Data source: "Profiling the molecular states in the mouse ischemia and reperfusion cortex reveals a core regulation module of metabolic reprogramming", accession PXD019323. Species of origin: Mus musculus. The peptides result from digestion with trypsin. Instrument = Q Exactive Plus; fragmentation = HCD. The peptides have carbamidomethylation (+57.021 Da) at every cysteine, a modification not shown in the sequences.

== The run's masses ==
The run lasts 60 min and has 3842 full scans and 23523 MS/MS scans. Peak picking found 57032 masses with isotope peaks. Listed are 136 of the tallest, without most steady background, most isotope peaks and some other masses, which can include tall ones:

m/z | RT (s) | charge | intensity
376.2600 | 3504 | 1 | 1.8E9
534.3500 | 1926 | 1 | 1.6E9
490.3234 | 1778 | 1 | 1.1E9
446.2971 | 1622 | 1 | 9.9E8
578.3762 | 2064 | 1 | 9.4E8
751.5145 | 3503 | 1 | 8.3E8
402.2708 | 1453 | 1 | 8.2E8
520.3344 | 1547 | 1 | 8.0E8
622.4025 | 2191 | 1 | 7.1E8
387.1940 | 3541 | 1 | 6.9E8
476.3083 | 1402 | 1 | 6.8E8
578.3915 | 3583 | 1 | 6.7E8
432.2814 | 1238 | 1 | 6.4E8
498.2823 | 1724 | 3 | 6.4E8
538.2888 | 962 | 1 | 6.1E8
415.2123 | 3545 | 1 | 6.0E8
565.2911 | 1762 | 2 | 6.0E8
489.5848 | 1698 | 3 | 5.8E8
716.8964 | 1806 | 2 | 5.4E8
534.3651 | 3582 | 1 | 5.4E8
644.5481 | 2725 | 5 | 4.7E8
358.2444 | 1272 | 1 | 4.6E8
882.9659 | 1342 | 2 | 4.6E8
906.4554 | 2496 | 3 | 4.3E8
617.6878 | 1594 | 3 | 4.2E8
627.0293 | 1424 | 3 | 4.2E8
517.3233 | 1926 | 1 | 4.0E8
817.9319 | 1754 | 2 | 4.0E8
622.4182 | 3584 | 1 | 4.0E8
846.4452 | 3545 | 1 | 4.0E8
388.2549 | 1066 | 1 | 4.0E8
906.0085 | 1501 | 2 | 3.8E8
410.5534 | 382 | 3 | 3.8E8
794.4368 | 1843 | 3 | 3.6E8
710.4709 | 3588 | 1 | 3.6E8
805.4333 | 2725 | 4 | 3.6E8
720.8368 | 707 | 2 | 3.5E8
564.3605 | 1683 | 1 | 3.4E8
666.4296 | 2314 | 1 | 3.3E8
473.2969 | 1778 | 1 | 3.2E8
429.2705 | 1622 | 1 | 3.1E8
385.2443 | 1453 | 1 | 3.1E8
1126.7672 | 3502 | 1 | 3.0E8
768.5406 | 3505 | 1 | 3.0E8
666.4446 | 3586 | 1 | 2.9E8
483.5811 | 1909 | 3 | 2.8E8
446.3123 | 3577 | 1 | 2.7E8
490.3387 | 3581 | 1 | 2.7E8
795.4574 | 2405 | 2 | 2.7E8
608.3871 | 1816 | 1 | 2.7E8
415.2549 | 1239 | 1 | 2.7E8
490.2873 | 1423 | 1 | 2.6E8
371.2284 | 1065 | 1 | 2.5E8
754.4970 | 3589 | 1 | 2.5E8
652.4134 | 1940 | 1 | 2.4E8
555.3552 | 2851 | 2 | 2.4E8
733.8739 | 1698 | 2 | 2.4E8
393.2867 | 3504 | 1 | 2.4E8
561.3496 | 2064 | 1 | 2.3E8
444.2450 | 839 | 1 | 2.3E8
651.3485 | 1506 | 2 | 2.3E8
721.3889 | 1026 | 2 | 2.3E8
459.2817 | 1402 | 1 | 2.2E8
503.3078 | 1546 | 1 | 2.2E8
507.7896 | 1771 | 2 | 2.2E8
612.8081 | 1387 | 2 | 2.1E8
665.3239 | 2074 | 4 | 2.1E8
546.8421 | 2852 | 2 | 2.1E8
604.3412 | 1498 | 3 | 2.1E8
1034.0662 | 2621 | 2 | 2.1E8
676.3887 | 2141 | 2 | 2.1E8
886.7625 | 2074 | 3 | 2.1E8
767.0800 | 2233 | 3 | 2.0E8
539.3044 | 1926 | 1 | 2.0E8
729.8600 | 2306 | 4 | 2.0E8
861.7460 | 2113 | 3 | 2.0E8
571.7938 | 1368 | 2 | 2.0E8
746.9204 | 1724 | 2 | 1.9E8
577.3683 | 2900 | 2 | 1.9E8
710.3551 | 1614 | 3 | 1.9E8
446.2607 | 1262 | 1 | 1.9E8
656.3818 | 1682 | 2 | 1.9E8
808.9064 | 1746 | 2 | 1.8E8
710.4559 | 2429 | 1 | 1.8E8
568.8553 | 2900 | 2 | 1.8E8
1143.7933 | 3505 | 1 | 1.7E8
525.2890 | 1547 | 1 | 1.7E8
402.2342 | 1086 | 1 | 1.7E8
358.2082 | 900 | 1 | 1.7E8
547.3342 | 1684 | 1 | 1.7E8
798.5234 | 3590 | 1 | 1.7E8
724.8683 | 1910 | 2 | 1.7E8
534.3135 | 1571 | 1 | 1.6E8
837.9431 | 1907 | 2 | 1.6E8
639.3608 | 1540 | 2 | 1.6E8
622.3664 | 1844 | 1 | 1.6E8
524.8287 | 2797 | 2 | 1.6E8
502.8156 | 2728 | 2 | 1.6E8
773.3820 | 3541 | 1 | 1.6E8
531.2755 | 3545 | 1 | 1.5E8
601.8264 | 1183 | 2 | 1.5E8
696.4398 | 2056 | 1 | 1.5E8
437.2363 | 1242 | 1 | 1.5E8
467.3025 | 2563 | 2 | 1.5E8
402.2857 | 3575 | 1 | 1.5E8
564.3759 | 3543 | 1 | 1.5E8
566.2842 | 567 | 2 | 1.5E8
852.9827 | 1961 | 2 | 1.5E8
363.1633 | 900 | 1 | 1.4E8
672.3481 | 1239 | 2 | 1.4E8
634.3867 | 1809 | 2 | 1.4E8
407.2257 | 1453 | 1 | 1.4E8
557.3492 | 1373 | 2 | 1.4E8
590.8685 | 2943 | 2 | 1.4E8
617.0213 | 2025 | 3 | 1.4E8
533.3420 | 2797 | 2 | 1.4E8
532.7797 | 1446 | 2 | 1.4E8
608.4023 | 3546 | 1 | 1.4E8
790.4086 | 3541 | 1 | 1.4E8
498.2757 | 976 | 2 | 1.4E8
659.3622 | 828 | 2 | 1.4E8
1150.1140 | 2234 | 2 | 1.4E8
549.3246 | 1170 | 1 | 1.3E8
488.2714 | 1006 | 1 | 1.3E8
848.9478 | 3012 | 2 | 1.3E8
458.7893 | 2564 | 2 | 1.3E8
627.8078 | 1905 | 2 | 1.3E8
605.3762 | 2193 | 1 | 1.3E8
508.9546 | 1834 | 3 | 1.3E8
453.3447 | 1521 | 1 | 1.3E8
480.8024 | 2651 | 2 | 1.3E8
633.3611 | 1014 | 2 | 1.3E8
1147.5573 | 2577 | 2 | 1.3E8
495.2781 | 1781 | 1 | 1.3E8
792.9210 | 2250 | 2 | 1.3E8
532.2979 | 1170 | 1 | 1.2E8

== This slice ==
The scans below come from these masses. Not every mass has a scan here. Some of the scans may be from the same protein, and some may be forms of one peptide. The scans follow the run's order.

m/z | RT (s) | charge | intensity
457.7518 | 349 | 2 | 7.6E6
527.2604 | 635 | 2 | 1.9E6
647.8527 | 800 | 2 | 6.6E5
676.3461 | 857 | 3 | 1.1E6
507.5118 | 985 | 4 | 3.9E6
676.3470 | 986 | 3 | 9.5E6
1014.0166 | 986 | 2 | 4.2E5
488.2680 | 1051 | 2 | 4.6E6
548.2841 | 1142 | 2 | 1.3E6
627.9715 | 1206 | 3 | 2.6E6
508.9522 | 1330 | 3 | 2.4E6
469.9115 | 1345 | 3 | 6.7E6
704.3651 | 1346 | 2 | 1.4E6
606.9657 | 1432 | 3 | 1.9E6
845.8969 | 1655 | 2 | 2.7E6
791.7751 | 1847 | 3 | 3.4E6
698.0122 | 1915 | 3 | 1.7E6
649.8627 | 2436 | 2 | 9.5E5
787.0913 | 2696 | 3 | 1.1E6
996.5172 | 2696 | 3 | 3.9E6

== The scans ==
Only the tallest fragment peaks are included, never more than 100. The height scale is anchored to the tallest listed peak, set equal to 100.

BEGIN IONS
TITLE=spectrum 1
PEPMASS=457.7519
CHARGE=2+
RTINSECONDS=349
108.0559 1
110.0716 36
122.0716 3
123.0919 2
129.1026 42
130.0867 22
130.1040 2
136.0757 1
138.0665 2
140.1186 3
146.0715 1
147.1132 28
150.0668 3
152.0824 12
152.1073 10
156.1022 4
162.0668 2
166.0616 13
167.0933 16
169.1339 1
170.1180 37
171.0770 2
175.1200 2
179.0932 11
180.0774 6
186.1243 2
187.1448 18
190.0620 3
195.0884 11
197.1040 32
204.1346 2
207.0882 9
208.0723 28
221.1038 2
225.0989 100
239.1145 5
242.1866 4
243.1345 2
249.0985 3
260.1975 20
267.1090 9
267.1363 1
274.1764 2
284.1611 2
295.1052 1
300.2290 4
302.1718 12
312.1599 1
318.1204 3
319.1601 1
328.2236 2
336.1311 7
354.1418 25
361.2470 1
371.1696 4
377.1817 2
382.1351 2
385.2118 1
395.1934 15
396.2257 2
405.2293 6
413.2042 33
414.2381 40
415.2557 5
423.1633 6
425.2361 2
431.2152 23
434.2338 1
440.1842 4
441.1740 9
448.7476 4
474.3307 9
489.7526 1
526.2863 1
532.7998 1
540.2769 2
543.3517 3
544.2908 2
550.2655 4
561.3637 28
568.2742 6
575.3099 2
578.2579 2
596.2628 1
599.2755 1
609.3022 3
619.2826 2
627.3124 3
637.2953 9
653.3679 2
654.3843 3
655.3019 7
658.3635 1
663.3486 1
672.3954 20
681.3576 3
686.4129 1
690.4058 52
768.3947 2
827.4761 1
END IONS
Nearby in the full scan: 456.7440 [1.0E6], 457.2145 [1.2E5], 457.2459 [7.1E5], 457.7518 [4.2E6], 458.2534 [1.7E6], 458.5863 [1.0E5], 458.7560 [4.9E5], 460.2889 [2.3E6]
Peak annotations: y1 at 147.11 | y2 at 260.20 | y3 at 474.33 | y4 at 561.36 | y5 at 690.41 | y6++ at 414.24 | b2 at 225.10 | b3 at 354.14 | b4 at 441.17 | b5 at 655.30 | b6 at 768.39 | y1-H2O at 129.10 | y1-NH3 at 130.09 | y2-H2O at 242.19 | y4-H2O at 543.35 | y5-H2O at 672.40 | y6-H2O++ at 405.23 | b2-H2O at 207.09 | b3-H2O at 336.13 | b4-H2O at 423.16 | b5-H2O at 637.30 | a2 at 197.10 | a5 at 627.31 | p-H2O++ at 448.75 | int(HE-CO) at 239.11 | int(HE-H2O) at 249.10 | int(HE) at 267.11 | int(SK[hydroxyisobutyryl]-CO) at 274.18 | int(SK[hydroxyisobutyryl]-H2O) at 284.16 | int(K[hydroxyisobutyryl]L-CO) at 300.23 | int(SK[hydroxyisobutyryl]) at 302.17 | int(K[hydroxyisobutyryl]L) at 328.22 | int(ESK[hydroxyisobutyryl]-H2O) at 413.20 | int(SK[hydroxyisobutyryl]L) at 415.26 | int(ESK[hydroxyisobutyryl]) at 431.22 | int(HESK[hydroxyisobutyryl]) at 568.27 | imm. H at 110.07 | y1-H2O isotope at 130.10
ID: SHESK[hydroxyisobutyryl]LK
Chance of being right: 90%
Protein: PH and SEC7 domain-containing protein 3 (Psd3, Q2PFD7)

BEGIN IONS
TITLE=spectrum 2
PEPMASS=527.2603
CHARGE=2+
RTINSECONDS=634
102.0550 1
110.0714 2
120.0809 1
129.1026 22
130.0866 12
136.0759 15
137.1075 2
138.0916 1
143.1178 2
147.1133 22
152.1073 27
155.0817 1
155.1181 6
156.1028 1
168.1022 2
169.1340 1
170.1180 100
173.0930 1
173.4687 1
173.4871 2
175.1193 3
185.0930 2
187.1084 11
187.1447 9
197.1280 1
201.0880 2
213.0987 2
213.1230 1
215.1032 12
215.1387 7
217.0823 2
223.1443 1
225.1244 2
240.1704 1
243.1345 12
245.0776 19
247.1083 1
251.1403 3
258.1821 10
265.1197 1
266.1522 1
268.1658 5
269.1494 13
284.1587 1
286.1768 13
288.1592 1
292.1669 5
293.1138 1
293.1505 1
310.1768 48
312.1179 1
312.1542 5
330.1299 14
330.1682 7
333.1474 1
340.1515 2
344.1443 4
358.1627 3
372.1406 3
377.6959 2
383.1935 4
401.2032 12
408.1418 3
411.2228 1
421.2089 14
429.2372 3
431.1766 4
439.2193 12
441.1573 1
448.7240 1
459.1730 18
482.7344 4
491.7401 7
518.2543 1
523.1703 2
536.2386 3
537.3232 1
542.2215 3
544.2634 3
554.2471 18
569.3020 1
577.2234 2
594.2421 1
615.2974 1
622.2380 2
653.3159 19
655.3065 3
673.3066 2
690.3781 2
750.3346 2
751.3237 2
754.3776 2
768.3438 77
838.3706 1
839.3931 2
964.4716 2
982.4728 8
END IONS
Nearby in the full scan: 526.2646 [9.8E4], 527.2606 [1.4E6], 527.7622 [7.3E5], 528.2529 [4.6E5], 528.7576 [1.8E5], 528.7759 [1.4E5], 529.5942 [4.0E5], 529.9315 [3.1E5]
Peak annotations: y1 at 147.11 | y2 at 310.18 | y3 at 439.22 | y4 at 554.25 | y5 at 653.32 | y6 at 768.34 | y7 at 982.47 | y7++ at 491.74 | b2 at 286.18 | b3 at 401.20 | b5 at 615.30 | y1-H2O at 129.10 | y1-NH3 at 130.09 | y2-H2O at 292.17 | y2-NH3 at 293.15 | y3-H2O at 421.21 | y4-H2O at 536.24 | y6-H2O at 750.33 | y7-H2O at 964.47 | y7-H2O++ at 482.73 | b2-H2O at 268.17 | b2-NH3 at 269.15 | b3-H2O at 383.19 | a2 at 258.18 | p-H2O++ at 518.25 | int(DV-CO) at 187.11 | int(DV) at 215.10 | int(DE-CO) at 217.08 | int(DE) at 245.08 | int(EY-CO) at 265.12 | int(EY) at 293.11 | int(DVD) at 330.13 | int(K[hydroxyisobutyryl]D) at 330.17 | int(VDE) at 344.14 | int(DEY) at 408.14 | int(K[hydroxyisobutyryl]DV) at 429.24 | int(DVDE) at 459.17 | int(K[hydroxyisobutyryl]DVD) at 544.26 | imm. E at 102.06 | imm. Y at 136.08
ID: AK[hydroxyisobutyryl]DVDEYK
Chance of being right: 90%
Protein: PH and SEC7 domain-containing protein 3 (Psd3, Q2PFD7)

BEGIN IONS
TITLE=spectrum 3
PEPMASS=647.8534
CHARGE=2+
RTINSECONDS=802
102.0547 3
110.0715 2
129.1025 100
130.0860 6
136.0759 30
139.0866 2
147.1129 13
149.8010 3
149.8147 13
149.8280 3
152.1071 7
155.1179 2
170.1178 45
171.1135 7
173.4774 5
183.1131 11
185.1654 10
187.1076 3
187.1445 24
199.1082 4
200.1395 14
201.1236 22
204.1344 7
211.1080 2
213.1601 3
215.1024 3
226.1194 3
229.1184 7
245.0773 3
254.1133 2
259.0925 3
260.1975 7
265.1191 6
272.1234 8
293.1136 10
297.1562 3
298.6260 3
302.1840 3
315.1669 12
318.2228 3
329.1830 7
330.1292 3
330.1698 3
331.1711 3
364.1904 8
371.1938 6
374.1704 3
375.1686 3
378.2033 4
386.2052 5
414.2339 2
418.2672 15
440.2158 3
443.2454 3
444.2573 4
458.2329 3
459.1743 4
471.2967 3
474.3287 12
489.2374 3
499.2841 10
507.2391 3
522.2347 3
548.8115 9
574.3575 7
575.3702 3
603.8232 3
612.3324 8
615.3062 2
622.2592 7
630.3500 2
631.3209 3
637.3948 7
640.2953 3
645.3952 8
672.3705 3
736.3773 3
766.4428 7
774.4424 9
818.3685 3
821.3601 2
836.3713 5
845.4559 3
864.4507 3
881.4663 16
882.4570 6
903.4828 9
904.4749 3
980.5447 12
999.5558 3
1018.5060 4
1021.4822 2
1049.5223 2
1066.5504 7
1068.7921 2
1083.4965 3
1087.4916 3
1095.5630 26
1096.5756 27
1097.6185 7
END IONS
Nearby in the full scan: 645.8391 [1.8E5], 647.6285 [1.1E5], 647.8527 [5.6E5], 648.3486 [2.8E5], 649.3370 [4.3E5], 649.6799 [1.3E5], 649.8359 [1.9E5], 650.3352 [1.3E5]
Peak annotations: y1 at 147.11 | y2 at 260.20 | y3 at 474.33 | y4 at 637.39 | y5 at 766.44 | y6 at 881.47 | y7 at 980.54 | y8 at 1095.56 | y9++ at 612.33 | b2 at 200.14 | b3 at 315.17 | b4 at 414.23 | b7 at 821.36 | y1-H2O at 129.10 | y1-NH3 at 130.09 | y9-NH3++ at 603.82 | b2-NH3 at 183.11 | b3-H2O at 297.16 | b6-H2O at 640.30 | int(DVD) at 330.13 | int(DVDE) at 459.17 | imm. E at 102.05 | imm. Y at 136.08 | y8 isotope at 1096.58
ID: AKDVDEYK[hydroxyisobutyryl]LK
Chance of being right: 90%
Protein: PH and SEC7 domain-containing protein 3 (Psd3, Q2PFD7)

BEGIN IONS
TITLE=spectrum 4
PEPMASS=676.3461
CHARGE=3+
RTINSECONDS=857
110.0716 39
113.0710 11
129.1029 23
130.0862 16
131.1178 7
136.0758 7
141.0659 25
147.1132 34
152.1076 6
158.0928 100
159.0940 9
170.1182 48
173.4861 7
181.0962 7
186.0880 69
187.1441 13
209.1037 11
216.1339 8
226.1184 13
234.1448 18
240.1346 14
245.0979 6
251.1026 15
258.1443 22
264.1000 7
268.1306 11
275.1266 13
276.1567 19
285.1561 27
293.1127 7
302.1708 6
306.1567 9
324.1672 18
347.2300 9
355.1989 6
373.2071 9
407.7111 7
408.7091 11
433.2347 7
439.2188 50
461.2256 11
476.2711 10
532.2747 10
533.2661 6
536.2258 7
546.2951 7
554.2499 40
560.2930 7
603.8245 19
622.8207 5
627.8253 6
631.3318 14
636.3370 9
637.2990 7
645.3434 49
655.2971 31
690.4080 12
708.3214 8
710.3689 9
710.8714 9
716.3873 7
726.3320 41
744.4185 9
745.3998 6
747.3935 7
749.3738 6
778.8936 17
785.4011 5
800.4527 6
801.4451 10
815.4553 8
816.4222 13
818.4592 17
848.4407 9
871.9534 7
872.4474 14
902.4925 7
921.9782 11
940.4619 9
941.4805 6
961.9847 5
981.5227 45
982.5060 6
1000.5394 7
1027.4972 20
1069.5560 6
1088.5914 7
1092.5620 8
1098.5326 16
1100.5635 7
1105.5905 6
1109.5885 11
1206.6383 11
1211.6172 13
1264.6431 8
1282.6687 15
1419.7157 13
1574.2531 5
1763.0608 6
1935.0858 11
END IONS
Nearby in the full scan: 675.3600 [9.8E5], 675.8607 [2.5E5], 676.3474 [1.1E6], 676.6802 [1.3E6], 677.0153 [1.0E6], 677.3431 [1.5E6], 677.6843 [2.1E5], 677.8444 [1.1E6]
Peak annotations: y1 at 147.11 | y2 at 276.16 | y3 at 439.22 | y4 at 554.25 | y5 at 655.30 | y6 at 726.33 | y7 at 940.46 | y8 at 1027.50 | y9 at 1098.53 | y10 at 1211.62 | y11 at 1282.67 | y12 at 1419.72 | y12++ at 710.37 | y13++ at 778.89 | y15++ at 871.95 | b2 at 186.09 | b3 at 285.16 | b8 at 816.42 | b8++ at 408.71 | b10 at 1000.54 | y1-H2O at 129.10 | y1-NH3 at 130.09 | y2-H2O at 258.14 | y6-H2O at 708.32 | y11-H2O at 1264.64 | b3-NH3 at 268.13 | b11-H2O at 1069.56 | a2 at 158.09 | int(HA) at 209.10 | int(HH) at 275.13 | int(YE) at 293.11 | int(SK[hydroxyisobutyryl]) at 302.17 | int(SVH-H2O) at 306.16 | int(SVH) at 324.17 | int(ASK[hydroxyisobutyryl]-H2O) at 355.20 | int(ASK[hydroxyisobutyryl]) at 373.21 | int(SVHH) at 461.23 | imm. H at 110.07 | imm. Y at 136.08 | a2 isotope at 159.09 | y12++ isotope at 710.87 | y15++ isotope at 872.45
ID: NAVSVHHALASK[hydroxyisobutyryl]ATDYEK
Chance of being right: 90%
Protein: PH and SEC7 domain-containing protein 3 (Psd3, Q2PFD7)

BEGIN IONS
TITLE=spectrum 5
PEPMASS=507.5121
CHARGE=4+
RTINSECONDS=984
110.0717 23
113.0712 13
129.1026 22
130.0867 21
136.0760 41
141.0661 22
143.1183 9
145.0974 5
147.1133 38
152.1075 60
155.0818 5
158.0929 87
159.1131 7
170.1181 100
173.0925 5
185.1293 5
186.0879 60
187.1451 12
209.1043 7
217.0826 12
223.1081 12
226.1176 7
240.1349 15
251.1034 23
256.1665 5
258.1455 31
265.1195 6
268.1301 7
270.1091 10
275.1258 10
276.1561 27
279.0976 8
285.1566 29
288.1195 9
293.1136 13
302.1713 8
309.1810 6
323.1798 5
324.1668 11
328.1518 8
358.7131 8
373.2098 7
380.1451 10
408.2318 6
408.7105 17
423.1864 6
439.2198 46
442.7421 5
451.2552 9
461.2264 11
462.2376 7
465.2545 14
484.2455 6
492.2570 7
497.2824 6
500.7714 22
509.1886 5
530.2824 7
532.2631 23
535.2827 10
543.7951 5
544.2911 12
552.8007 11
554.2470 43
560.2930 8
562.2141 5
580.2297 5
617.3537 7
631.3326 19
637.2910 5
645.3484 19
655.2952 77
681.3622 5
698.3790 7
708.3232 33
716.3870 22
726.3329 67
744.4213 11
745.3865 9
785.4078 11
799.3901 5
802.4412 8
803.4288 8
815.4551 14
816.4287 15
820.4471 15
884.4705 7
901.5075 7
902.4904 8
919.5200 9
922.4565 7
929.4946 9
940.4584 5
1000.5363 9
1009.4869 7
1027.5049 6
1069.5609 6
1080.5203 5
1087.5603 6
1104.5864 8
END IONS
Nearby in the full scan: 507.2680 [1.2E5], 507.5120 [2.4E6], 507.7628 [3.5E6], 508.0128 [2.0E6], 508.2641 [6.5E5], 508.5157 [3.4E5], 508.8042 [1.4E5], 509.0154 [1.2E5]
Same neutral mass as scan 4, at another charge, but 2 min later. Shared peaks include scan 4's y1, y2, y3, y4, y5, y6, y7 and y8.
Peak annotations: y1 at 147.11 | y2 at 276.16 | y3 at 439.22 | y4 at 554.25 | y5 at 655.30 | y5++ at 328.15 | y6 at 726.33 | y7 at 940.46 | y8 at 1027.50 | b2 at 186.09 | b3 at 285.16 | b8++ at 408.71 | b9 at 929.49 | b9++ at 465.25 | b10 at 1000.54 | b10++ at 500.77 | b11 at 1087.56 | b11++ at 544.29 | y1-H2O at 129.10 | y1-NH3 at 130.09 | y2-H2O at 258.15 | y5-H2O at 637.29 | y6-H2O at 708.32 | y7-H2O at 922.46 | y8-H2O at 1009.49 | y9-H2O at 1080.52 | b3-NH3 at 268.13 | b8-NH3 at 799.39 | b10-NH3++ at 492.26 | b11-H2O at 1069.56 | b11-H2O++ at 535.28 | a2 at 158.09 | a9 at 901.51 | int(AT-CO) at 145.10 | int(AT-H2O) at 155.08 | int(AT) at 173.09 | int(AL) at 185.13 | int(HA) at 209.10 | int(TD) at 217.08 | int(DY-CO) at 251.10 | int(ALA) at 256.17 | int(YE-CO) at 265.12 | int(ATD-H2O) at 270.11 | int(HH) at 275.13 | int(DY) at 279.10 | int(ATD) at 288.12 | int(YE) at 293.11 | int(SK[hydroxyisobutyryl]) at 302.17 | int(SVH) at 324.17 | int(ASK[hydroxyisobutyryl]) at 373.21 | int(TDY) at 380.15 | int(SVHH) at 461.23 | int(TDYE) at 509.19 | imm. H at 110.07 | imm. Y at 136.08
ID: NAVSVHHALASK[hydroxyisobutyryl]ATDYEK
Chance of being right: 90%
Protein: PH and SEC7 domain-containing protein 3 (Psd3, Q2PFD7)

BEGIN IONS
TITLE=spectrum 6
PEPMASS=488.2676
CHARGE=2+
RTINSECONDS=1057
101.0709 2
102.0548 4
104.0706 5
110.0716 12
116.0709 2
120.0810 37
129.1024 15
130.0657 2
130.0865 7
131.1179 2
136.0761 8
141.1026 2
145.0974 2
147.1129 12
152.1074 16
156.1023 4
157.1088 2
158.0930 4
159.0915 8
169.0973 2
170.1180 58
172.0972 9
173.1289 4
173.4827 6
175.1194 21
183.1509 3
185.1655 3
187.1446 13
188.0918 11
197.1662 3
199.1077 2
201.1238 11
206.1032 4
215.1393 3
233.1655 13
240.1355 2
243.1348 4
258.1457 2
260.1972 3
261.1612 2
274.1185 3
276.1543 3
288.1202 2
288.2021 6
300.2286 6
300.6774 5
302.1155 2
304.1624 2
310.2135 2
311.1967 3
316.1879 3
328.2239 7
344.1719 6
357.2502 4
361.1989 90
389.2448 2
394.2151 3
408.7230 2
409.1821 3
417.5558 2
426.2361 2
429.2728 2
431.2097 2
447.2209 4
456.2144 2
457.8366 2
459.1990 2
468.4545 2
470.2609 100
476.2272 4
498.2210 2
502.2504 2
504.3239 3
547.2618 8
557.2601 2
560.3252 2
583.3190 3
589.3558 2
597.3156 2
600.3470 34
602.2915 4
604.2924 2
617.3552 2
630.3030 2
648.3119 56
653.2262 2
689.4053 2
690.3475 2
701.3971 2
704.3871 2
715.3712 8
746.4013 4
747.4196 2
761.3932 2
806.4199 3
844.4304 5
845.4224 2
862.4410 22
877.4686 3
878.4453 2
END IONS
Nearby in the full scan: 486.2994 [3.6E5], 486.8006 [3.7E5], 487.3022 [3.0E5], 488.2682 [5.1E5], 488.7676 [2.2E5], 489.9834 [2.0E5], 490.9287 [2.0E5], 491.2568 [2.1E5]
Peak annotations: y1 at 175.12 | y2 at 361.20 | y3 at 476.23 | y4 at 547.26 | y5 at 648.31 | y6 at 862.44 | b2 at 328.22 | b3 at 429.27 | y1-H2O at 157.11 | y1-NH3 at 158.09 | y2-NH3 at 344.17 | y3-NH3 at 459.20 | y5-H2O at 630.30 | y6-H2O at 844.43 | y6-NH3 at 845.42 | b2-H2O at 310.21 | b2-NH3 at 311.20 | a2 at 300.23 | int(TAD) at 288.12 | int(K[hydroxyisobutyryl]TAD) at 502.25 | imm. W at 159.09
ID: LK[hydroxyisobutyryl]TADWR
Chance of being right: 90%
Protein: PH and SEC7 domain-containing protein 3 (Psd3, Q2PFD7) (or a close relative)

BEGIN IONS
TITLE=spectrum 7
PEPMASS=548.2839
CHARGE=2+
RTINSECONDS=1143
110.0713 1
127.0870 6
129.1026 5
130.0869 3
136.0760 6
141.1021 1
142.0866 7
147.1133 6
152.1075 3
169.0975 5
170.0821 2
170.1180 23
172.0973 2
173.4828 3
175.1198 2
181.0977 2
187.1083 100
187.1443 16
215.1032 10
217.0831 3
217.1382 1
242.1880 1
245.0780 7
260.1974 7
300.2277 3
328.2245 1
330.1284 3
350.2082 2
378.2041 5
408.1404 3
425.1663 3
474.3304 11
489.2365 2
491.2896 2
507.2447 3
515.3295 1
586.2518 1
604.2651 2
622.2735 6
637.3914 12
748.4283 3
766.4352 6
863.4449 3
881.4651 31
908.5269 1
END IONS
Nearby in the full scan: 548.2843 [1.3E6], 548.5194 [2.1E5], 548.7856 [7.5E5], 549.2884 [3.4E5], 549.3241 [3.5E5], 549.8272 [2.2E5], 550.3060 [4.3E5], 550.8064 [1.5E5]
Against scan 3, the neutral mass is about 199.14 Da lighter. The peaks in common include that scan's y1, y2, y3, y4, y5 and y6.
Peak annotations: y1 at 147.11 | y2 at 260.20 | y3 at 474.33 | y4 at 637.39 | y5 at 766.44 | y6 at 881.47 | b2 at 215.10 | b3 at 330.13 | y1-H2O at 129.10 | y1-NH3 at 130.09 | y2-H2O at 242.19 | y5-H2O at 748.43 | y6-H2O at 863.44 | a2 at 187.11 | int(DE-CO) at 217.08 | int(DE) at 245.08 | int(K[hydroxyisobutyryl]L-CO) at 300.23 | int(K[hydroxyisobutyryl]L) at 328.22 | int(YK[hydroxyisobutyryl]-CO) at 350.21 | int(YK[hydroxyisobutyryl]) at 378.20 | int(DEY) at 408.14 | int(EYK[hydroxyisobutyryl]-H2O) at 489.24 | int(YK[hydroxyisobutyryl]L) at 491.29 | int(EYK[hydroxyisobutyryl]) at 507.24 | int(DEYK[hydroxyisobutyryl]) at 622.27 | imm. Y at 136.08
ID: DVDEYK[hydroxyisobutyryl]LK
Chance of being right: 90%
Protein: PH and SEC7 domain-containing protein 3 (Psd3, Q2PFD7)

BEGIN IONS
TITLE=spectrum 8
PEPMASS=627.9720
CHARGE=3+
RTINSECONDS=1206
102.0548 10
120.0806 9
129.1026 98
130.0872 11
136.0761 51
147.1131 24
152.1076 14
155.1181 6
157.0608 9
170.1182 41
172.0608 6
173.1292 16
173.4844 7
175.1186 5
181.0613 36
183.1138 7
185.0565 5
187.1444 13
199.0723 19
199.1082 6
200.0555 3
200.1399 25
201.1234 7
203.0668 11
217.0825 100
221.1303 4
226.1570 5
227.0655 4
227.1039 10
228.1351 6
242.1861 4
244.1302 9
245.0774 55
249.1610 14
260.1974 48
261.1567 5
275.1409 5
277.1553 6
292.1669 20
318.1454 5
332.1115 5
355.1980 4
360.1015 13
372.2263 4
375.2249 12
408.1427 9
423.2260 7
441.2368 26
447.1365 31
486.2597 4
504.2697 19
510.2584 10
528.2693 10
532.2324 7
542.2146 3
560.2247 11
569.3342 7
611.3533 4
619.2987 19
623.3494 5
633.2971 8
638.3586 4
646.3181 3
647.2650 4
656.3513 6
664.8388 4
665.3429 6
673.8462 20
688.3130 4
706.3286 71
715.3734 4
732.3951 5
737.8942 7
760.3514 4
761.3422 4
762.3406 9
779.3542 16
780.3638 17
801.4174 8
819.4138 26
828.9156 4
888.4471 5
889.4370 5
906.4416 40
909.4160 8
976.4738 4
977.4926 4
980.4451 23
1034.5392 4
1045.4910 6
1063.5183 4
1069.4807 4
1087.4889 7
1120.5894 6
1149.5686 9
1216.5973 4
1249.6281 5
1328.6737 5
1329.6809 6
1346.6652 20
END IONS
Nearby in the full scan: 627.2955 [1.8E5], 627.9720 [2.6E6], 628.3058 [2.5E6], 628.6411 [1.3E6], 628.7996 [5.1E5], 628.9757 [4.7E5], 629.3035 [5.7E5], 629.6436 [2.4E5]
Peak annotations: y1 at 147.11 | y2 at 260.20 | y3 at 375.22 | y4 at 504.27 | y5 at 619.30 | y6 at 706.33 | y7 at 819.41 | y8 at 906.44 | y9 at 1120.59 | y10 at 1249.63 | y11 at 1346.67 | y11++ at 673.85 | y12++ at 737.89 | b2 at 245.08 | b3 at 408.14 | b5 at 633.30 | b6 at 762.34 | b7 at 976.47 | b8 at 1063.52 | y1-H2O at 129.10 | y1-NH3 at 130.09 | y2-H2O at 242.19 | y4-H2O at 486.26 | y6-H2O at 688.31 | y7-H2O at 801.42 | y8-H2O at 888.45 | y8-NH3 at 889.44 | y11-H2O at 1328.67 | y11-H2O++ at 664.84 | b2-H2O at 227.07 | b8-H2O at 1045.49 | a2 at 217.08 | int(SL-CO) at 173.13 | int(SL-H2O) at 183.11 | int(SD-H2O) at 185.06 | int(PE-CO) at 199.11 | int(SL) at 201.12 | int(SD) at 203.07 | int(KP) at 226.16 | int(PE) at 227.10 | int(YK) at 292.17 | int(SDE) at 332.11 | int(KPE) at 355.20 | int(PEK[hydroxyisobutyryl]-H2O) at 423.23 | int(PEK[hydroxyisobutyryl]) at 441.24 | int(SDED) at 447.14 | int(PEK[hydroxyisobutyryl]S) at 528.27 | int(KPEK[hydroxyisobutyryl]) at 569.33 | imm. E at 102.05 | imm. Y at 136.08 | y11-H2O++ isotope at 665.34 | y11-H2O isotope at 1329.68
ID: DEYKPEK[hydroxyisobutyryl]SLSDEDLK
Chance of being right: 90%
Protein: PH and SEC7 domain-containing protein 3 (Psd3, Q2PFD7)

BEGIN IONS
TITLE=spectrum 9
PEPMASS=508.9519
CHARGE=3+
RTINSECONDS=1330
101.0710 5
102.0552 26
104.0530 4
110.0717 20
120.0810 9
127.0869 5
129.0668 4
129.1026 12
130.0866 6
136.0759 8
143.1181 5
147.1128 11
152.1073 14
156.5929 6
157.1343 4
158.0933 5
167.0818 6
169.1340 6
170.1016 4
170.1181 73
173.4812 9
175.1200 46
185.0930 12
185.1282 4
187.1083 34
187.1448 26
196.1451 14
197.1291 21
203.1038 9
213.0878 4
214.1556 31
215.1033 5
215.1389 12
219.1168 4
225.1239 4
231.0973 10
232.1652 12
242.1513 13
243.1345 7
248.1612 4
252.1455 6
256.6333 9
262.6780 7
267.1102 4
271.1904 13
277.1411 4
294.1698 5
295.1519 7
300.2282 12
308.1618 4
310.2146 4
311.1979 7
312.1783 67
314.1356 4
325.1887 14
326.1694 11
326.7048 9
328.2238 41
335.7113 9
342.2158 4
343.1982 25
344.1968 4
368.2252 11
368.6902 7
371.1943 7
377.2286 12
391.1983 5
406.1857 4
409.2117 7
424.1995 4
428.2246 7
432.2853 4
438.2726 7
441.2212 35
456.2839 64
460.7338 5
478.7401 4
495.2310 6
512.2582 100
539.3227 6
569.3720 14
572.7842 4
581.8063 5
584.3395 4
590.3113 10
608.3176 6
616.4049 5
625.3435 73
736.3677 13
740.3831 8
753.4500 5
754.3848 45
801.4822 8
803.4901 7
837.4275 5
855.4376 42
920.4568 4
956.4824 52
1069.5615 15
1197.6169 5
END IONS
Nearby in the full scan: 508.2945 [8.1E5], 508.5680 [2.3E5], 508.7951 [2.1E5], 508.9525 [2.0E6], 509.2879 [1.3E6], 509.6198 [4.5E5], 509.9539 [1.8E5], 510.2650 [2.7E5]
Peak annotations: y1 at 175.12 | y2 at 312.18 | y2++ at 156.59 | y3 at 441.22 | y4 at 512.26 | y4++ at 256.63 | y5 at 625.34 | y6 at 754.38 | y7 at 855.44 | y7++ at 428.22 | y8 at 956.48 | y8++ at 478.74 | y9 at 1069.56 | y10 at 1197.62 | b2 at 328.22 | b3 at 456.28 | b4 at 569.37 | b5++ at 335.71 | y1-NH3 at 158.09 | y2-H2O at 294.17 | y2-NH3 at 295.15 | y3-NH3 at 424.20 | y4-NH3 at 495.23 | y5-NH3 at 608.32 | y6-H2O at 736.37 | y6-H2O++ at 368.69 | y7-H2O at 837.43 | y10-H2O++ at 590.31 | b2-H2O at 310.21 | b2-NH3 at 311.20 | b3-H2O at 438.27 | b5-H2O++ at 326.70 | b6-H2O at 753.45 | b6-H2O++ at 377.23 | a2 at 300.23 | int(LA-CO) at 157.13 | int(TT-H2O) at 185.09 | int(LA) at 185.13 | int(IT-CO) at 187.14 | int(IT-H2O) at 197.13 | int(TT) at 203.10 | int(TE-H2O) at 213.09 | int(QI-CO) at 214.16 | int(IT) at 215.14 | int(EL-H2O) at 225.12 | int(TE) at 231.10 | int(QI) at 242.15 | int(EL) at 243.13 | int(EH) at 267.11 | int(K[hydroxyisobutyryl]Q) at 343.20 | imm. Q at 101.07 | imm. E at 102.06 | imm. H at 110.07
ID: LK[hydroxyisobutyryl]QITTELAEHR
Chance of being right: 90%
Protein: PH and SEC7 domain-containing protein 3 (Psd3, Q2PFD7)

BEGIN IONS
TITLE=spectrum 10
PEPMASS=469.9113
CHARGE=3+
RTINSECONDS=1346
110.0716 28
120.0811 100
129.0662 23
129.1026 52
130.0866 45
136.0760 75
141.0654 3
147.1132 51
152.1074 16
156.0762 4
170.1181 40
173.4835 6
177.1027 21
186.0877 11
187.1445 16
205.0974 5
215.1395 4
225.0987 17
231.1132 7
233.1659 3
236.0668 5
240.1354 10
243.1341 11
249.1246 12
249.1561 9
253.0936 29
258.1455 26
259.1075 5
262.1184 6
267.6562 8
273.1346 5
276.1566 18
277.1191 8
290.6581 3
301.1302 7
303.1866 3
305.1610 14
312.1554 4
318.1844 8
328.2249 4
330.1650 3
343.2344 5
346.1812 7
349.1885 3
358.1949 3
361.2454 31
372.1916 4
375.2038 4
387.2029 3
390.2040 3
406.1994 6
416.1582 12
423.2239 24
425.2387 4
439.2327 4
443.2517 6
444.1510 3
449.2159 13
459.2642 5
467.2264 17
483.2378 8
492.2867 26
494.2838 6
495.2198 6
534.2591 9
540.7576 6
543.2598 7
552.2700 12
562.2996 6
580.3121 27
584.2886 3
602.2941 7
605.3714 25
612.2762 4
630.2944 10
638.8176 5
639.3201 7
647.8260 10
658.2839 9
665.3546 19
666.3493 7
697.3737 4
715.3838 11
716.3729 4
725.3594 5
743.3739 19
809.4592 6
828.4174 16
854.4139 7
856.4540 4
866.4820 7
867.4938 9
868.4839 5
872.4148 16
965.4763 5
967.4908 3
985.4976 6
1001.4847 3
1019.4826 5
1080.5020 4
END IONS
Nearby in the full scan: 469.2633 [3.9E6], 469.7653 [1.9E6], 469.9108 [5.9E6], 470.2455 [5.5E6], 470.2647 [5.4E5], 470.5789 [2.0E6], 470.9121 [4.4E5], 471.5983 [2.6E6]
Peak annotations: y1 at 147.11 | y2 at 276.16 | y3 at 423.22 | y4 at 552.27 | y5 at 665.35 | y6 at 828.42 | y7 at 965.48 | y7++ at 483.24 | y8 at 1080.50 | y8++ at 540.76 | y9++ at 647.83 | b2 at 328.22 | b3 at 443.25 | b4 at 580.31 | b4++ at 290.66 | b5 at 743.37 | b5++ at 372.19 | b6 at 856.45 | b7 at 985.50 | y1-H2O at 129.10 | y1-NH3 at 130.09 | y2-H2O at 258.15 | y3-NH3 at 406.20 | y4-H2O at 534.26 | y9-H2O++ at 638.82 | b3-H2O at 425.24 | b4-H2O at 562.30 | b5-H2O at 725.36 | b7-H2O at 967.49 | a5 at 715.38 | int(LE-CO) at 215.14 | int(DH-CO) at 225.10 | int(LE) at 243.13 | int(EF-CO) at 249.12 | int(DH) at 253.09 | int(EF-H2O) at 259.11 | int(HY-CO) at 273.13 | int(EF) at 277.12 | int(HY) at 301.13 | int(K[hydroxyisobutyryl]D) at 330.17 | int(LEF) at 390.20 | int(DHY) at 416.16 | int(K[hydroxyisobutyryl]DH) at 467.23 | int(HYLE) at 543.26 | int(K[hydroxyisobutyryl]DHY) at 630.29 | imm. H at 110.07 | imm. F at 120.08 | imm. Y at 136.08 | y9-H2O++ isotope at 639.32
ID: LK[hydroxyisobutyryl]DHYLEFEK
Chance of being right: 80%
Could also be: something unlisted - 20%
Protein: PH and SEC7 domain-containing protein 3 (Psd3, Q2PFD7), if the peptide is right

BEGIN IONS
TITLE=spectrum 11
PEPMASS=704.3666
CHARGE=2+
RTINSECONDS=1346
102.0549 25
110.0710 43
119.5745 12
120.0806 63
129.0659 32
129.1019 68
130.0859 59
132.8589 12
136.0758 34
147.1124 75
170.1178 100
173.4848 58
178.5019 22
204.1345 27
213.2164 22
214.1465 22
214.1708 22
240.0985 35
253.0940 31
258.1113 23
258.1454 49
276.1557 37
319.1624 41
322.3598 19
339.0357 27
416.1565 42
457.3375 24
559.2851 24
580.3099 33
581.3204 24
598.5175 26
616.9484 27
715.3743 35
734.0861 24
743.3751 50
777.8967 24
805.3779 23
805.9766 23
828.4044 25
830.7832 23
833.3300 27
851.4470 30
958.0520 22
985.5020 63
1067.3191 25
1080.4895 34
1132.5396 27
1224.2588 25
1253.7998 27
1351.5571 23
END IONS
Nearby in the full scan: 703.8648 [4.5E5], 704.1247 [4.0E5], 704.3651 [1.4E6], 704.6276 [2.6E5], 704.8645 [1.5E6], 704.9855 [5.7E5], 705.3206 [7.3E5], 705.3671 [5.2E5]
Peak annotations: y1 at 147.11 | y2 at 276.16 | y6 at 828.40 | y8 at 1080.49 | b4 at 580.31 | b5 at 743.38 | b7 at 985.50 | y1-H2O at 129.10 | y1-NH3 at 130.09 | y2-H2O at 258.15 | a5 at 715.37 | int(DHY) at 416.16 | imm. E at 102.05 | imm. H at 110.07 | imm. F at 120.08 | imm. Y at 136.08
ID: LK[hydroxyisobutyryl]DHYLEFEK
Chance of being right: 85%
Could also be: something unlisted - 15%
Protein: PH and SEC7 domain-containing protein 3 (Psd3, Q2PFD7)

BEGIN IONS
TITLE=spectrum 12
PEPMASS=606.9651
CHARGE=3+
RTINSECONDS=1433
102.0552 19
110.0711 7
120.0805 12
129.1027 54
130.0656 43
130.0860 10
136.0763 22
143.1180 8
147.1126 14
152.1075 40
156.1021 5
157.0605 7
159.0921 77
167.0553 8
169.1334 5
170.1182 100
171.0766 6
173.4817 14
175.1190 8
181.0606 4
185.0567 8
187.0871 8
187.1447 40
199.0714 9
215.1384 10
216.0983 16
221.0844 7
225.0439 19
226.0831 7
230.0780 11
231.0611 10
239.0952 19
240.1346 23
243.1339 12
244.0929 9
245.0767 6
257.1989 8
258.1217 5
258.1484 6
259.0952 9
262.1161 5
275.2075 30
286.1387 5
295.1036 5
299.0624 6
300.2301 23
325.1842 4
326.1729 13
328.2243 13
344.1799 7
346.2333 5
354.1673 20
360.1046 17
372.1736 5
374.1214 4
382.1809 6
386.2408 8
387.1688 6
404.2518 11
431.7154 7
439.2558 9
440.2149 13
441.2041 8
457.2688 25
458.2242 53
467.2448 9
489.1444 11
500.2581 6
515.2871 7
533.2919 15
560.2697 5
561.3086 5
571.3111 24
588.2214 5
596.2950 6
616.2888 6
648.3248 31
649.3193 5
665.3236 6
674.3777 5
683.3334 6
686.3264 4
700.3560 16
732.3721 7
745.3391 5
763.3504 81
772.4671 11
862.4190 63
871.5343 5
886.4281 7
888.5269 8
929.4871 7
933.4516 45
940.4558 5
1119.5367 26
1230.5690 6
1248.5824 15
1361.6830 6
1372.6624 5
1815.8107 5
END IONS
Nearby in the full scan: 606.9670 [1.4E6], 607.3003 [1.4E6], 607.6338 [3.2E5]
Peak annotations: y1 at 147.11 | y2 at 275.21 | y3 at 404.25 | y4 at 533.29 | y5 at 648.32 | y6 at 763.35 | y6++ at 382.18 | y7 at 862.42 | y7++ at 431.72 | y8 at 933.45 | y9 at 1119.54 | y9++ at 560.27 | y10 at 1248.58 | y11 at 1361.68 | b2 at 244.09 | b3 at 458.22 | b4 at 571.31 | b5 at 700.36 | b6 at 886.43 | y1-H2O at 129.10 | y1-NH3 at 130.09 | y2-H2O at 257.20 | y3-H2O at 386.24 | y4-H2O at 515.29 | y4-H2O++ at 258.15 | y6-H2O at 745.34 | y10-H2O at 1230.57 | y10-NH3++ at 616.29 | b2-H2O at 226.08 | b3-H2O at 440.21 | b3-NH3 at 441.20 | b5-NH3 at 683.33 | b7-NH3 at 940.46 | a2 at 216.10 | int(LE-CO) at 215.14 | int(DD) at 231.06 | int(LE) at 243.13 | int(DE) at 245.08 | int(EE) at 259.10 | int(AVD) at 286.14 | int(K[hydroxyisobutyryl]L-CO) at 300.23 | int(K[hydroxyisobutyryl]L) at 328.22 | int(DDE) at 360.10 | int(DEE) at 374.12 | int(EWA) at 387.17 | int(EK[hydroxyisobutyryl]L-H2O) at 439.26 | int(EK[hydroxyisobutyryl]L) at 457.27 | imm. E at 102.06 | imm. W at 159.09
ID: NEK[hydroxyisobutyryl]LEWAVDDEEKK
Chance of being right: 90%
Protein: PH and SEC7 domain-containing protein 3 (Psd3, Q2PFD7)

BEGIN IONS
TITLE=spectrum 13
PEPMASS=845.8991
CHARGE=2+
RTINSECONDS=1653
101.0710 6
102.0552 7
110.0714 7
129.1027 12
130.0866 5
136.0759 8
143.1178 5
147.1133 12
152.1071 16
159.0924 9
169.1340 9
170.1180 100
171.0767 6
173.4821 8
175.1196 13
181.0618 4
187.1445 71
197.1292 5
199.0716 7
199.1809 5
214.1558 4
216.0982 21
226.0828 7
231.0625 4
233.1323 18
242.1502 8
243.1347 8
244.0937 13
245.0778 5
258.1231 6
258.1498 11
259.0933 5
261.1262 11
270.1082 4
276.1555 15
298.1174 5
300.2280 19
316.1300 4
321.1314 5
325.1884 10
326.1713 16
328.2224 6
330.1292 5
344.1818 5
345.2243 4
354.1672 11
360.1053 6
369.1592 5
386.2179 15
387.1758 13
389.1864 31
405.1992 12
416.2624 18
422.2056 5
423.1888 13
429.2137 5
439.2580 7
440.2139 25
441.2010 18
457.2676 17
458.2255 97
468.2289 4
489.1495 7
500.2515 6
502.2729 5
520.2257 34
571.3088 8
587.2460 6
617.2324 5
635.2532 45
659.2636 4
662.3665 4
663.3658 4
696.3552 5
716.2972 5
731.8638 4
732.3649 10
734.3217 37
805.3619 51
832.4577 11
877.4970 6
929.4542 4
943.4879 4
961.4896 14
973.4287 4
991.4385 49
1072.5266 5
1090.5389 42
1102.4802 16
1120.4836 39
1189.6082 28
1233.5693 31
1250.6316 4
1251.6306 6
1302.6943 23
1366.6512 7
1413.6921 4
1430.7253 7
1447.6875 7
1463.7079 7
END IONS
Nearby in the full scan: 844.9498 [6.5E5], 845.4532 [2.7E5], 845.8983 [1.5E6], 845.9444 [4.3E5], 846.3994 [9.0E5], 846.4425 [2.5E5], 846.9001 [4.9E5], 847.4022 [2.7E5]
Relative to scan 12, this peptide measures about 128.09 Da lighter. The peaks in common include scan 12's b2, b3, b4 and y1. Shifted by that mass: scan 12's y3 to 276.16 (y2 here), y4 to 405.20 (y3 here), y5 to 520.23 (y4 here), y6 to 635.25 (y5 here), y7 to 734.32 (y6 here).
Peak annotations: y1 at 147.11 | y2 at 276.16 | y3 at 405.20 | y4 at 520.23 | y5 at 635.25 | y6 at 734.32 | y7 at 805.36 | y8 at 991.44 | y9 at 1120.48 | y10 at 1233.57 | y11 at 1447.69 | b2 at 244.09 | b3 at 458.23 | b4 at 571.31 | y1-H2O at 129.10 | y1-NH3 at 130.09 | y8-H2O at 973.43 | y9-H2O at 1102.48 | b2-H2O at 226.08 | b3-H2O at 440.21 | b3-NH3 at 441.20 | a2 at 216.10 | int(DD) at 231.06 | int(LE) at 243.13 | int(DE) at 245.08 | int(WA) at 258.12 | int(EE) at 259.09 | int(EW-H2O) at 298.12 | int(K[hydroxyisobutyryl]L-CO) at 300.23 | int(EW) at 316.13 | int(EK[hydroxyisobutyryl]-H2O) at 326.17 | int(K[hydroxyisobutyryl]L) at 328.22 | int(VDD) at 330.13 | int(EK[hydroxyisobutyryl]) at 344.18 | int(DDE) at 360.11 | int(LEW) at 429.21 | int(EK[hydroxyisobutyryl]L-H2O) at 439.26 | int(EK[hydroxyisobutyryl]L) at 457.27 | int(DDEE) at 489.15 | int(LEWA) at 500.25 | imm. E at 102.06 | imm. W at 159.09
ID: NEK[hydroxyisobutyryl]LEWAVDDEEK
Chance of being right: 90%
Protein: PH and SEC7 domain-containing protein 3 (Psd3, Q2PFD7)

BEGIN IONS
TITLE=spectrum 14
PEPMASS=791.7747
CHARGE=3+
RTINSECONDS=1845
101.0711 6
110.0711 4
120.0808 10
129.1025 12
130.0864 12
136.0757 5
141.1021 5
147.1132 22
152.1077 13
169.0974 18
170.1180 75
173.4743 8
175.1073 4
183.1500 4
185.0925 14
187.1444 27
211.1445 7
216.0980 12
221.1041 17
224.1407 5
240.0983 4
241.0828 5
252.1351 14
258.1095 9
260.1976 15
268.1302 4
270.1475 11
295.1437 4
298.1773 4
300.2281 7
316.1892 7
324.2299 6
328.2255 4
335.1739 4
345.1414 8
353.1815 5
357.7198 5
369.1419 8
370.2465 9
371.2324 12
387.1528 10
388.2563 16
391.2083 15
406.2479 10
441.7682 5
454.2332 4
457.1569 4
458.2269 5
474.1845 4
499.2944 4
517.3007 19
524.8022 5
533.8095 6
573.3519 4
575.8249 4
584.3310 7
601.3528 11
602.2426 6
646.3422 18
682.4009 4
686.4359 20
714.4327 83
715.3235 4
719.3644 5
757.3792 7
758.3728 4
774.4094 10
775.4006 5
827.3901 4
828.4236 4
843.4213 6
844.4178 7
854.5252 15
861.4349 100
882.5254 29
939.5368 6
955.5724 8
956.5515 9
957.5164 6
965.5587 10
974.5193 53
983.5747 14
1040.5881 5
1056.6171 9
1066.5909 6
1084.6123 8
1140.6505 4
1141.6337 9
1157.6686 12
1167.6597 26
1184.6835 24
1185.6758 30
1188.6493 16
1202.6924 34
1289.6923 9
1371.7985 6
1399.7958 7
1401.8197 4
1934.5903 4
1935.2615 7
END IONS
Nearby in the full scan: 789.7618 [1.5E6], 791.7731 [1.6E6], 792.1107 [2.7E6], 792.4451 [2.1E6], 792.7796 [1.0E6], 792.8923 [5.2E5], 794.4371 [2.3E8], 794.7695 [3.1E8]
Peak annotations: y1 at 147.11 | y2 at 260.20 | y3 at 388.26 | y4 at 517.30 | y5 at 646.34 | y6 at 774.41 | y7 at 861.43 | y8 at 974.52 | y9 at 1188.65 | y10 at 1289.69 | b3 at 391.21 | b5 at 601.35 | b6 at 714.43 | b6++ at 357.72 | b7++ at 406.25 | b8 at 882.53 | b8++ at 441.77 | b9 at 983.57 | b10 at 1084.61 | b11 at 1185.68 | b12 at 1399.80 | y1-H2O at 129.10 | y1-NH3 at 130.09 | y3-H2O at 370.25 | y3-NH3 at 371.23 | y4-H2O at 499.29 | y6-NH3 at 757.38 | y7-H2O at 843.42 | y7-NH3 at 844.42 | b9-H2O at 965.56 | b10-H2O++ at 533.81 | b11-H2O at 1167.66 | b11-H2O++ at 584.33 | a5 at 573.35 | a6 at 686.44 | a8 at 854.53 | a9 at 955.57 | a11 at 1157.67 | a12 at 1371.80 | int(PA-CO) at 141.10 | int(PA) at 169.10 | int(PL-CO) at 183.15 | int(PL) at 211.14 | int(SQ) at 216.10 | int(QE-H2O) at 240.10 | int(PAT-H2O) at 252.14 | int(QE) at 258.11 | int(PAT) at 270.15 | int(TK[hydroxyisobutyryl]-H2O) at 298.18 | int(K[hydroxyisobutyryl]L-CO) at 300.23 | int(TK[hydroxyisobutyryl]) at 316.19 | int(PLL) at 324.23 | int(K[hydroxyisobutyryl]L) at 328.23 | int(SQE) at 345.14 | int(QEE-H2O) at 369.14 | int(QEE) at 387.15 | int(LSQE) at 458.23 | int(SQEE) at 474.18 | imm. Q at 101.07 | imm. F at 120.08
ID: FSRPLLPATTTK[hydroxyisobutyryl]LSQEEQLK
Chance of being right: 90%
Protein: PH and SEC7 domain-containing protein 3 (Psd3, Q2PFD7)

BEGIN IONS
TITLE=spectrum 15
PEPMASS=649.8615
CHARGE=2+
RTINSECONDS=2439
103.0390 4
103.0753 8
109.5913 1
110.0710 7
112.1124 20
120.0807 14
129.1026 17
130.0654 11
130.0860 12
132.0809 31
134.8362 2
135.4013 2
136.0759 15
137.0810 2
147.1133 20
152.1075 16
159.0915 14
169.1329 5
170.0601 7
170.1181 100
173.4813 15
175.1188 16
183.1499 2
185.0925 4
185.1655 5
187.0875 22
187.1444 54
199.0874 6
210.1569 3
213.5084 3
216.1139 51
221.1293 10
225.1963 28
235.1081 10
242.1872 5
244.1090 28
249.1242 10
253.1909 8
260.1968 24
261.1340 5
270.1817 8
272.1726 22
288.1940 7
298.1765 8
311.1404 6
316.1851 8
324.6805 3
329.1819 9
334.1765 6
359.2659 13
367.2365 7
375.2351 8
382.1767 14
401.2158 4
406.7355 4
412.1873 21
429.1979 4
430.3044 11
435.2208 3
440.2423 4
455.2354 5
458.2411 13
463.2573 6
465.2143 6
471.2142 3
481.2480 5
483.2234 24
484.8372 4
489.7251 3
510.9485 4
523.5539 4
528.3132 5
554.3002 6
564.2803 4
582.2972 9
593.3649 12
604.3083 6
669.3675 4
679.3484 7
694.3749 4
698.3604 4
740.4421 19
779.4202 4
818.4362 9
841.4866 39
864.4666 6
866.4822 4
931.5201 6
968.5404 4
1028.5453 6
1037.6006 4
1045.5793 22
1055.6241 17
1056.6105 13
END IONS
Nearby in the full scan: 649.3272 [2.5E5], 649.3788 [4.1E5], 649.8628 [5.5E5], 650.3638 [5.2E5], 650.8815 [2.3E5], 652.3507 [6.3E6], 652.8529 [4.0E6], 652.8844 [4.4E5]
Peak annotations: y1 at 147.11 | y2 at 260.20 | y3 at 359.27 | y4 at 430.30 | y5 at 593.36 | y6 at 740.44 | y7 at 841.49 | y8 at 1055.62 | y8++ at 528.31 | b2 at 244.11 | b3 at 458.24 | b6++ at 435.22 | y1-H2O at 129.10 | y1-NH3 at 130.09 | y2-H2O at 242.19 | y8-H2O at 1037.60 | a2 at 216.11 | int(YAV) at 334.18 | int(FYA) at 382.18 | int(TFY) at 412.19 | int(K[hydroxyisobutyryl]TF) at 463.26 | int(FYAV) at 481.25 | int(TFYA) at 483.22 | imm. F at 120.08 | imm. Y at 136.08 | imm. W at 159.09 | imm. Y isotope at 137.08
ID: GWK[hydroxyisobutyryl]TFYAVLK
Chance of being right: 90%
Protein: PH and SEC7 domain-containing protein 3 (Psd3, Q2PFD7)

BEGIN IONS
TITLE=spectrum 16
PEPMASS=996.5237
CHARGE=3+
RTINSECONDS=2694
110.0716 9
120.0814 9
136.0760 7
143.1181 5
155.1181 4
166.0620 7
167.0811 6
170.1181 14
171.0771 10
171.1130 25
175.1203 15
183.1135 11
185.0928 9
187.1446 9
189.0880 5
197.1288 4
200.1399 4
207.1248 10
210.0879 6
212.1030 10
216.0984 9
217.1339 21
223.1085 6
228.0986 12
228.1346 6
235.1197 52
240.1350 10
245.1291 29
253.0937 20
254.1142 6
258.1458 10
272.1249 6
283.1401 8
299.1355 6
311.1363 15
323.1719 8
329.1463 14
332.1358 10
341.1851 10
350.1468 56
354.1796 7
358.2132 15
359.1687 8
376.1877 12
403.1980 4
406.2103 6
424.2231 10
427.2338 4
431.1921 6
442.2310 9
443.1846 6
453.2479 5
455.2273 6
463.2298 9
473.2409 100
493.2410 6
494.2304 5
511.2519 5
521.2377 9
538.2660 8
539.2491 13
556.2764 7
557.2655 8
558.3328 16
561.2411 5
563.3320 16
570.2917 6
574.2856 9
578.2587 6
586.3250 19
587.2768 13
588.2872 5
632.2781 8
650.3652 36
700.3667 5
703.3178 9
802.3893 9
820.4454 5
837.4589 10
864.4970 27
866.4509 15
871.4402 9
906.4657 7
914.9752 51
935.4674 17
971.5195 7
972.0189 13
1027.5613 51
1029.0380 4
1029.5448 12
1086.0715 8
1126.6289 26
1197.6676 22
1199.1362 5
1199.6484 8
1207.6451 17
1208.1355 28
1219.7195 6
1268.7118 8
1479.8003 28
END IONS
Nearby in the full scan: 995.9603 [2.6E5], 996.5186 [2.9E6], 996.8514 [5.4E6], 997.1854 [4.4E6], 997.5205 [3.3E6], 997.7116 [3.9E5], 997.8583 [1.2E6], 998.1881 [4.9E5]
Peak annotations: y1 at 175.12 | y5 at 563.33 | y6 at 650.37 | y7 at 864.50 | y8 at 1027.56 | y9 at 1126.63 | y10 at 1197.67 | y11 at 1268.71 | y13 at 1479.80 | y15++ at 866.45 | y16++ at 914.98 | y17++ at 971.52 | y18++ at 1029.04 | y21++ at 1207.65 | b2 at 171.11 | b3 at 258.15 | b6 at 574.29 | y16-NH3++ at 906.47 | b3-H2O at 240.14 | b4-H2O at 341.19 | b5-H2O at 442.23 | b6-H2O at 556.28 | a2 at 143.12 | int(PNA) at 283.14 | int(PHD) at 350.15 | int(PNAA) at 354.18 | int(PFL) at 358.21 | int(FLD) at 376.19 | int(PNAAV) at 453.25 | int(DIPH) at 463.23 | int(PFLD) at 473.24 | int(PHDPN) at 561.24 | int(PFLDI) at 586.33 | int(PHDPNA) at 632.28 | imm. H at 110.07 | imm. F at 120.08 | imm. Y at 136.08 | y17++ isotope at 972.02
ID: IGSTTNPFLDIPHDPNAAVYK[hydroxyisobutyryl]SGFLAR
Chance of being right: 90%
Protein: PH and SEC7 domain-containing protein 3 (Psd3, Q2PFD7)

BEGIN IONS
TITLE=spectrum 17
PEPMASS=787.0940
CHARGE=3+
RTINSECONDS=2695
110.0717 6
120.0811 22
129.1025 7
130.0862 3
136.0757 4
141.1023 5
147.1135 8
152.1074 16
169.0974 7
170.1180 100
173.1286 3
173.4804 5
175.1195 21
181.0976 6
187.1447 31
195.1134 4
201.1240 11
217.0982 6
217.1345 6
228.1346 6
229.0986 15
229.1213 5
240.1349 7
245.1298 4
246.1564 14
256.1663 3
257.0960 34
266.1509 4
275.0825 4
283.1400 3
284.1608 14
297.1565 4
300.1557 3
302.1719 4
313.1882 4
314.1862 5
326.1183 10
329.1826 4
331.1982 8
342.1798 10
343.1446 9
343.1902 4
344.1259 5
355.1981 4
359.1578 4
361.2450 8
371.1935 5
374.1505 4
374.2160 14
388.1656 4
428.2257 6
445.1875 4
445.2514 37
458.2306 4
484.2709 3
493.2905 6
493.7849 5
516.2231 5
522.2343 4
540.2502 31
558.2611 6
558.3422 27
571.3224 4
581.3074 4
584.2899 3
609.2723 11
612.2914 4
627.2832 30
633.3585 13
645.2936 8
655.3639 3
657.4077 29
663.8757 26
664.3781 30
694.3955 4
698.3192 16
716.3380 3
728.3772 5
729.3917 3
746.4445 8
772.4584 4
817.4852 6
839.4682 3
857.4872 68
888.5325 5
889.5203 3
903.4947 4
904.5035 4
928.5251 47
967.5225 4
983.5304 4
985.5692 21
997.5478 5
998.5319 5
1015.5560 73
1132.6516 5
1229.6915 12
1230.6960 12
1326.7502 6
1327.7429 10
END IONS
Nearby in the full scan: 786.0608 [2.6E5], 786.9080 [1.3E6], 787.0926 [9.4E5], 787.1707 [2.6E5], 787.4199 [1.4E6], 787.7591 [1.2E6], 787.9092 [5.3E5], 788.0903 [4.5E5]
Peak annotations: y1 at 147.11 | y2 at 361.25 | y5 at 633.36 | y6 at 746.44 | y7 at 817.49 | y9 at 985.57 | y9++ at 493.29 | y10 at 1132.65 | y11 at 1229.69 | y12 at 1326.75 | y12++ at 663.88 | b2 at 228.13 | b3 at 388.17 | b7 at 728.38 | y1-H2O at 129.10 | y1-NH3 at 130.09 | y12-NH3++ at 655.36 | imm. F at 120.08 | y12++ isotope at 664.38 | y11 isotope at 1230.70 | y12 isotope at 1327.74
ID: INCVAAVFSAPPFPAAIGSQK[hydroxyisobutyryl]K
Chance of being right: 80%
Could also be: INCVAAVFSAPPFPAAIGSQKK[hydroxyisobutyryl] - 5%
Protein: PH and SEC7 domain-containing protein 3 (Psd3, Q2PFD7)

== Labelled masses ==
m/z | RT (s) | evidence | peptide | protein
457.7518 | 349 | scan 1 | SHESK[hydroxyisobutyryl]LK | Psd3
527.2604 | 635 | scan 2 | AK[hydroxyisobutyryl]DVDEYK | Psd3
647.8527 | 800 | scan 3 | AKDVDEYK[hydroxyisobutyryl]LK | Psd3
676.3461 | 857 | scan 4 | NAVSVHHALASK[hydroxyisobutyryl]ATDYEK | Psd3
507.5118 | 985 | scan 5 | NAVSVHHALASK[hydroxyisobutyryl]ATDYEK | Psd3
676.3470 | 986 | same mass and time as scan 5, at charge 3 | NAVSVHHALASK[hydroxyisobutyryl]ATDYEK | Psd3
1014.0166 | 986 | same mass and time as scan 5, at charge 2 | NAVSVHHALASK[hydroxyisobutyryl]ATDYEK | Psd3
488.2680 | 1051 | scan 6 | LK[hydroxyisobutyryl]TADWR | Psd3 (or a close relative)
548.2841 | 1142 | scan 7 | DVDEYK[hydroxyisobutyryl]LK | Psd3
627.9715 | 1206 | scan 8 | DEYKPEK[hydroxyisobutyryl]SLSDEDLK | Psd3
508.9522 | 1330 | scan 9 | LK[hydroxyisobutyryl]QITTELAEHR | Psd3
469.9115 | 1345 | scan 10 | LK[hydroxyisobutyryl]DHYLEFEK (uncertain) | Psd3, if the peptide is right
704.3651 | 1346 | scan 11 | LK[hydroxyisobutyryl]DHYLEFEK | Psd3
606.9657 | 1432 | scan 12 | NEK[hydroxyisobutyryl]LEWAVDDEEKK | Psd3
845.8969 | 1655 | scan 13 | NEK[hydroxyisobutyryl]LEWAVDDEEK | Psd3
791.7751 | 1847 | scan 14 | FSRPLLPATTTK[hydroxyisobutyryl]LSQEEQLK | Psd3
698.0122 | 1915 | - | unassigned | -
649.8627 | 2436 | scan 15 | GWK[hydroxyisobutyryl]TFYAVLK | Psd3
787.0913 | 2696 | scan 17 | INCVAAVFSAPPFPAAIGSQK[hydroxyisobutyryl]K (site uncertain) | Psd3
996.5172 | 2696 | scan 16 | IGSTTNPFLDIPHDPNAAVYK[hydroxyisobutyryl]SGFLAR | Psd3

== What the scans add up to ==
- Scans 1, 2, 3, 4, 5, 6, 7, 8, 9, 11, 12, 13, 14, 15, 16 and 17: 15 peptides of PH and SEC7 domain-containing protein 3 (Psd3, Q2PFD7). These scans cover residues 722-735, 757-783, 800-809, 818-850, 857-863, 882-940 and 950-967 of its 1037 residues. 1 of the peptides could also come from a close relative. Scan 10 may belong here too.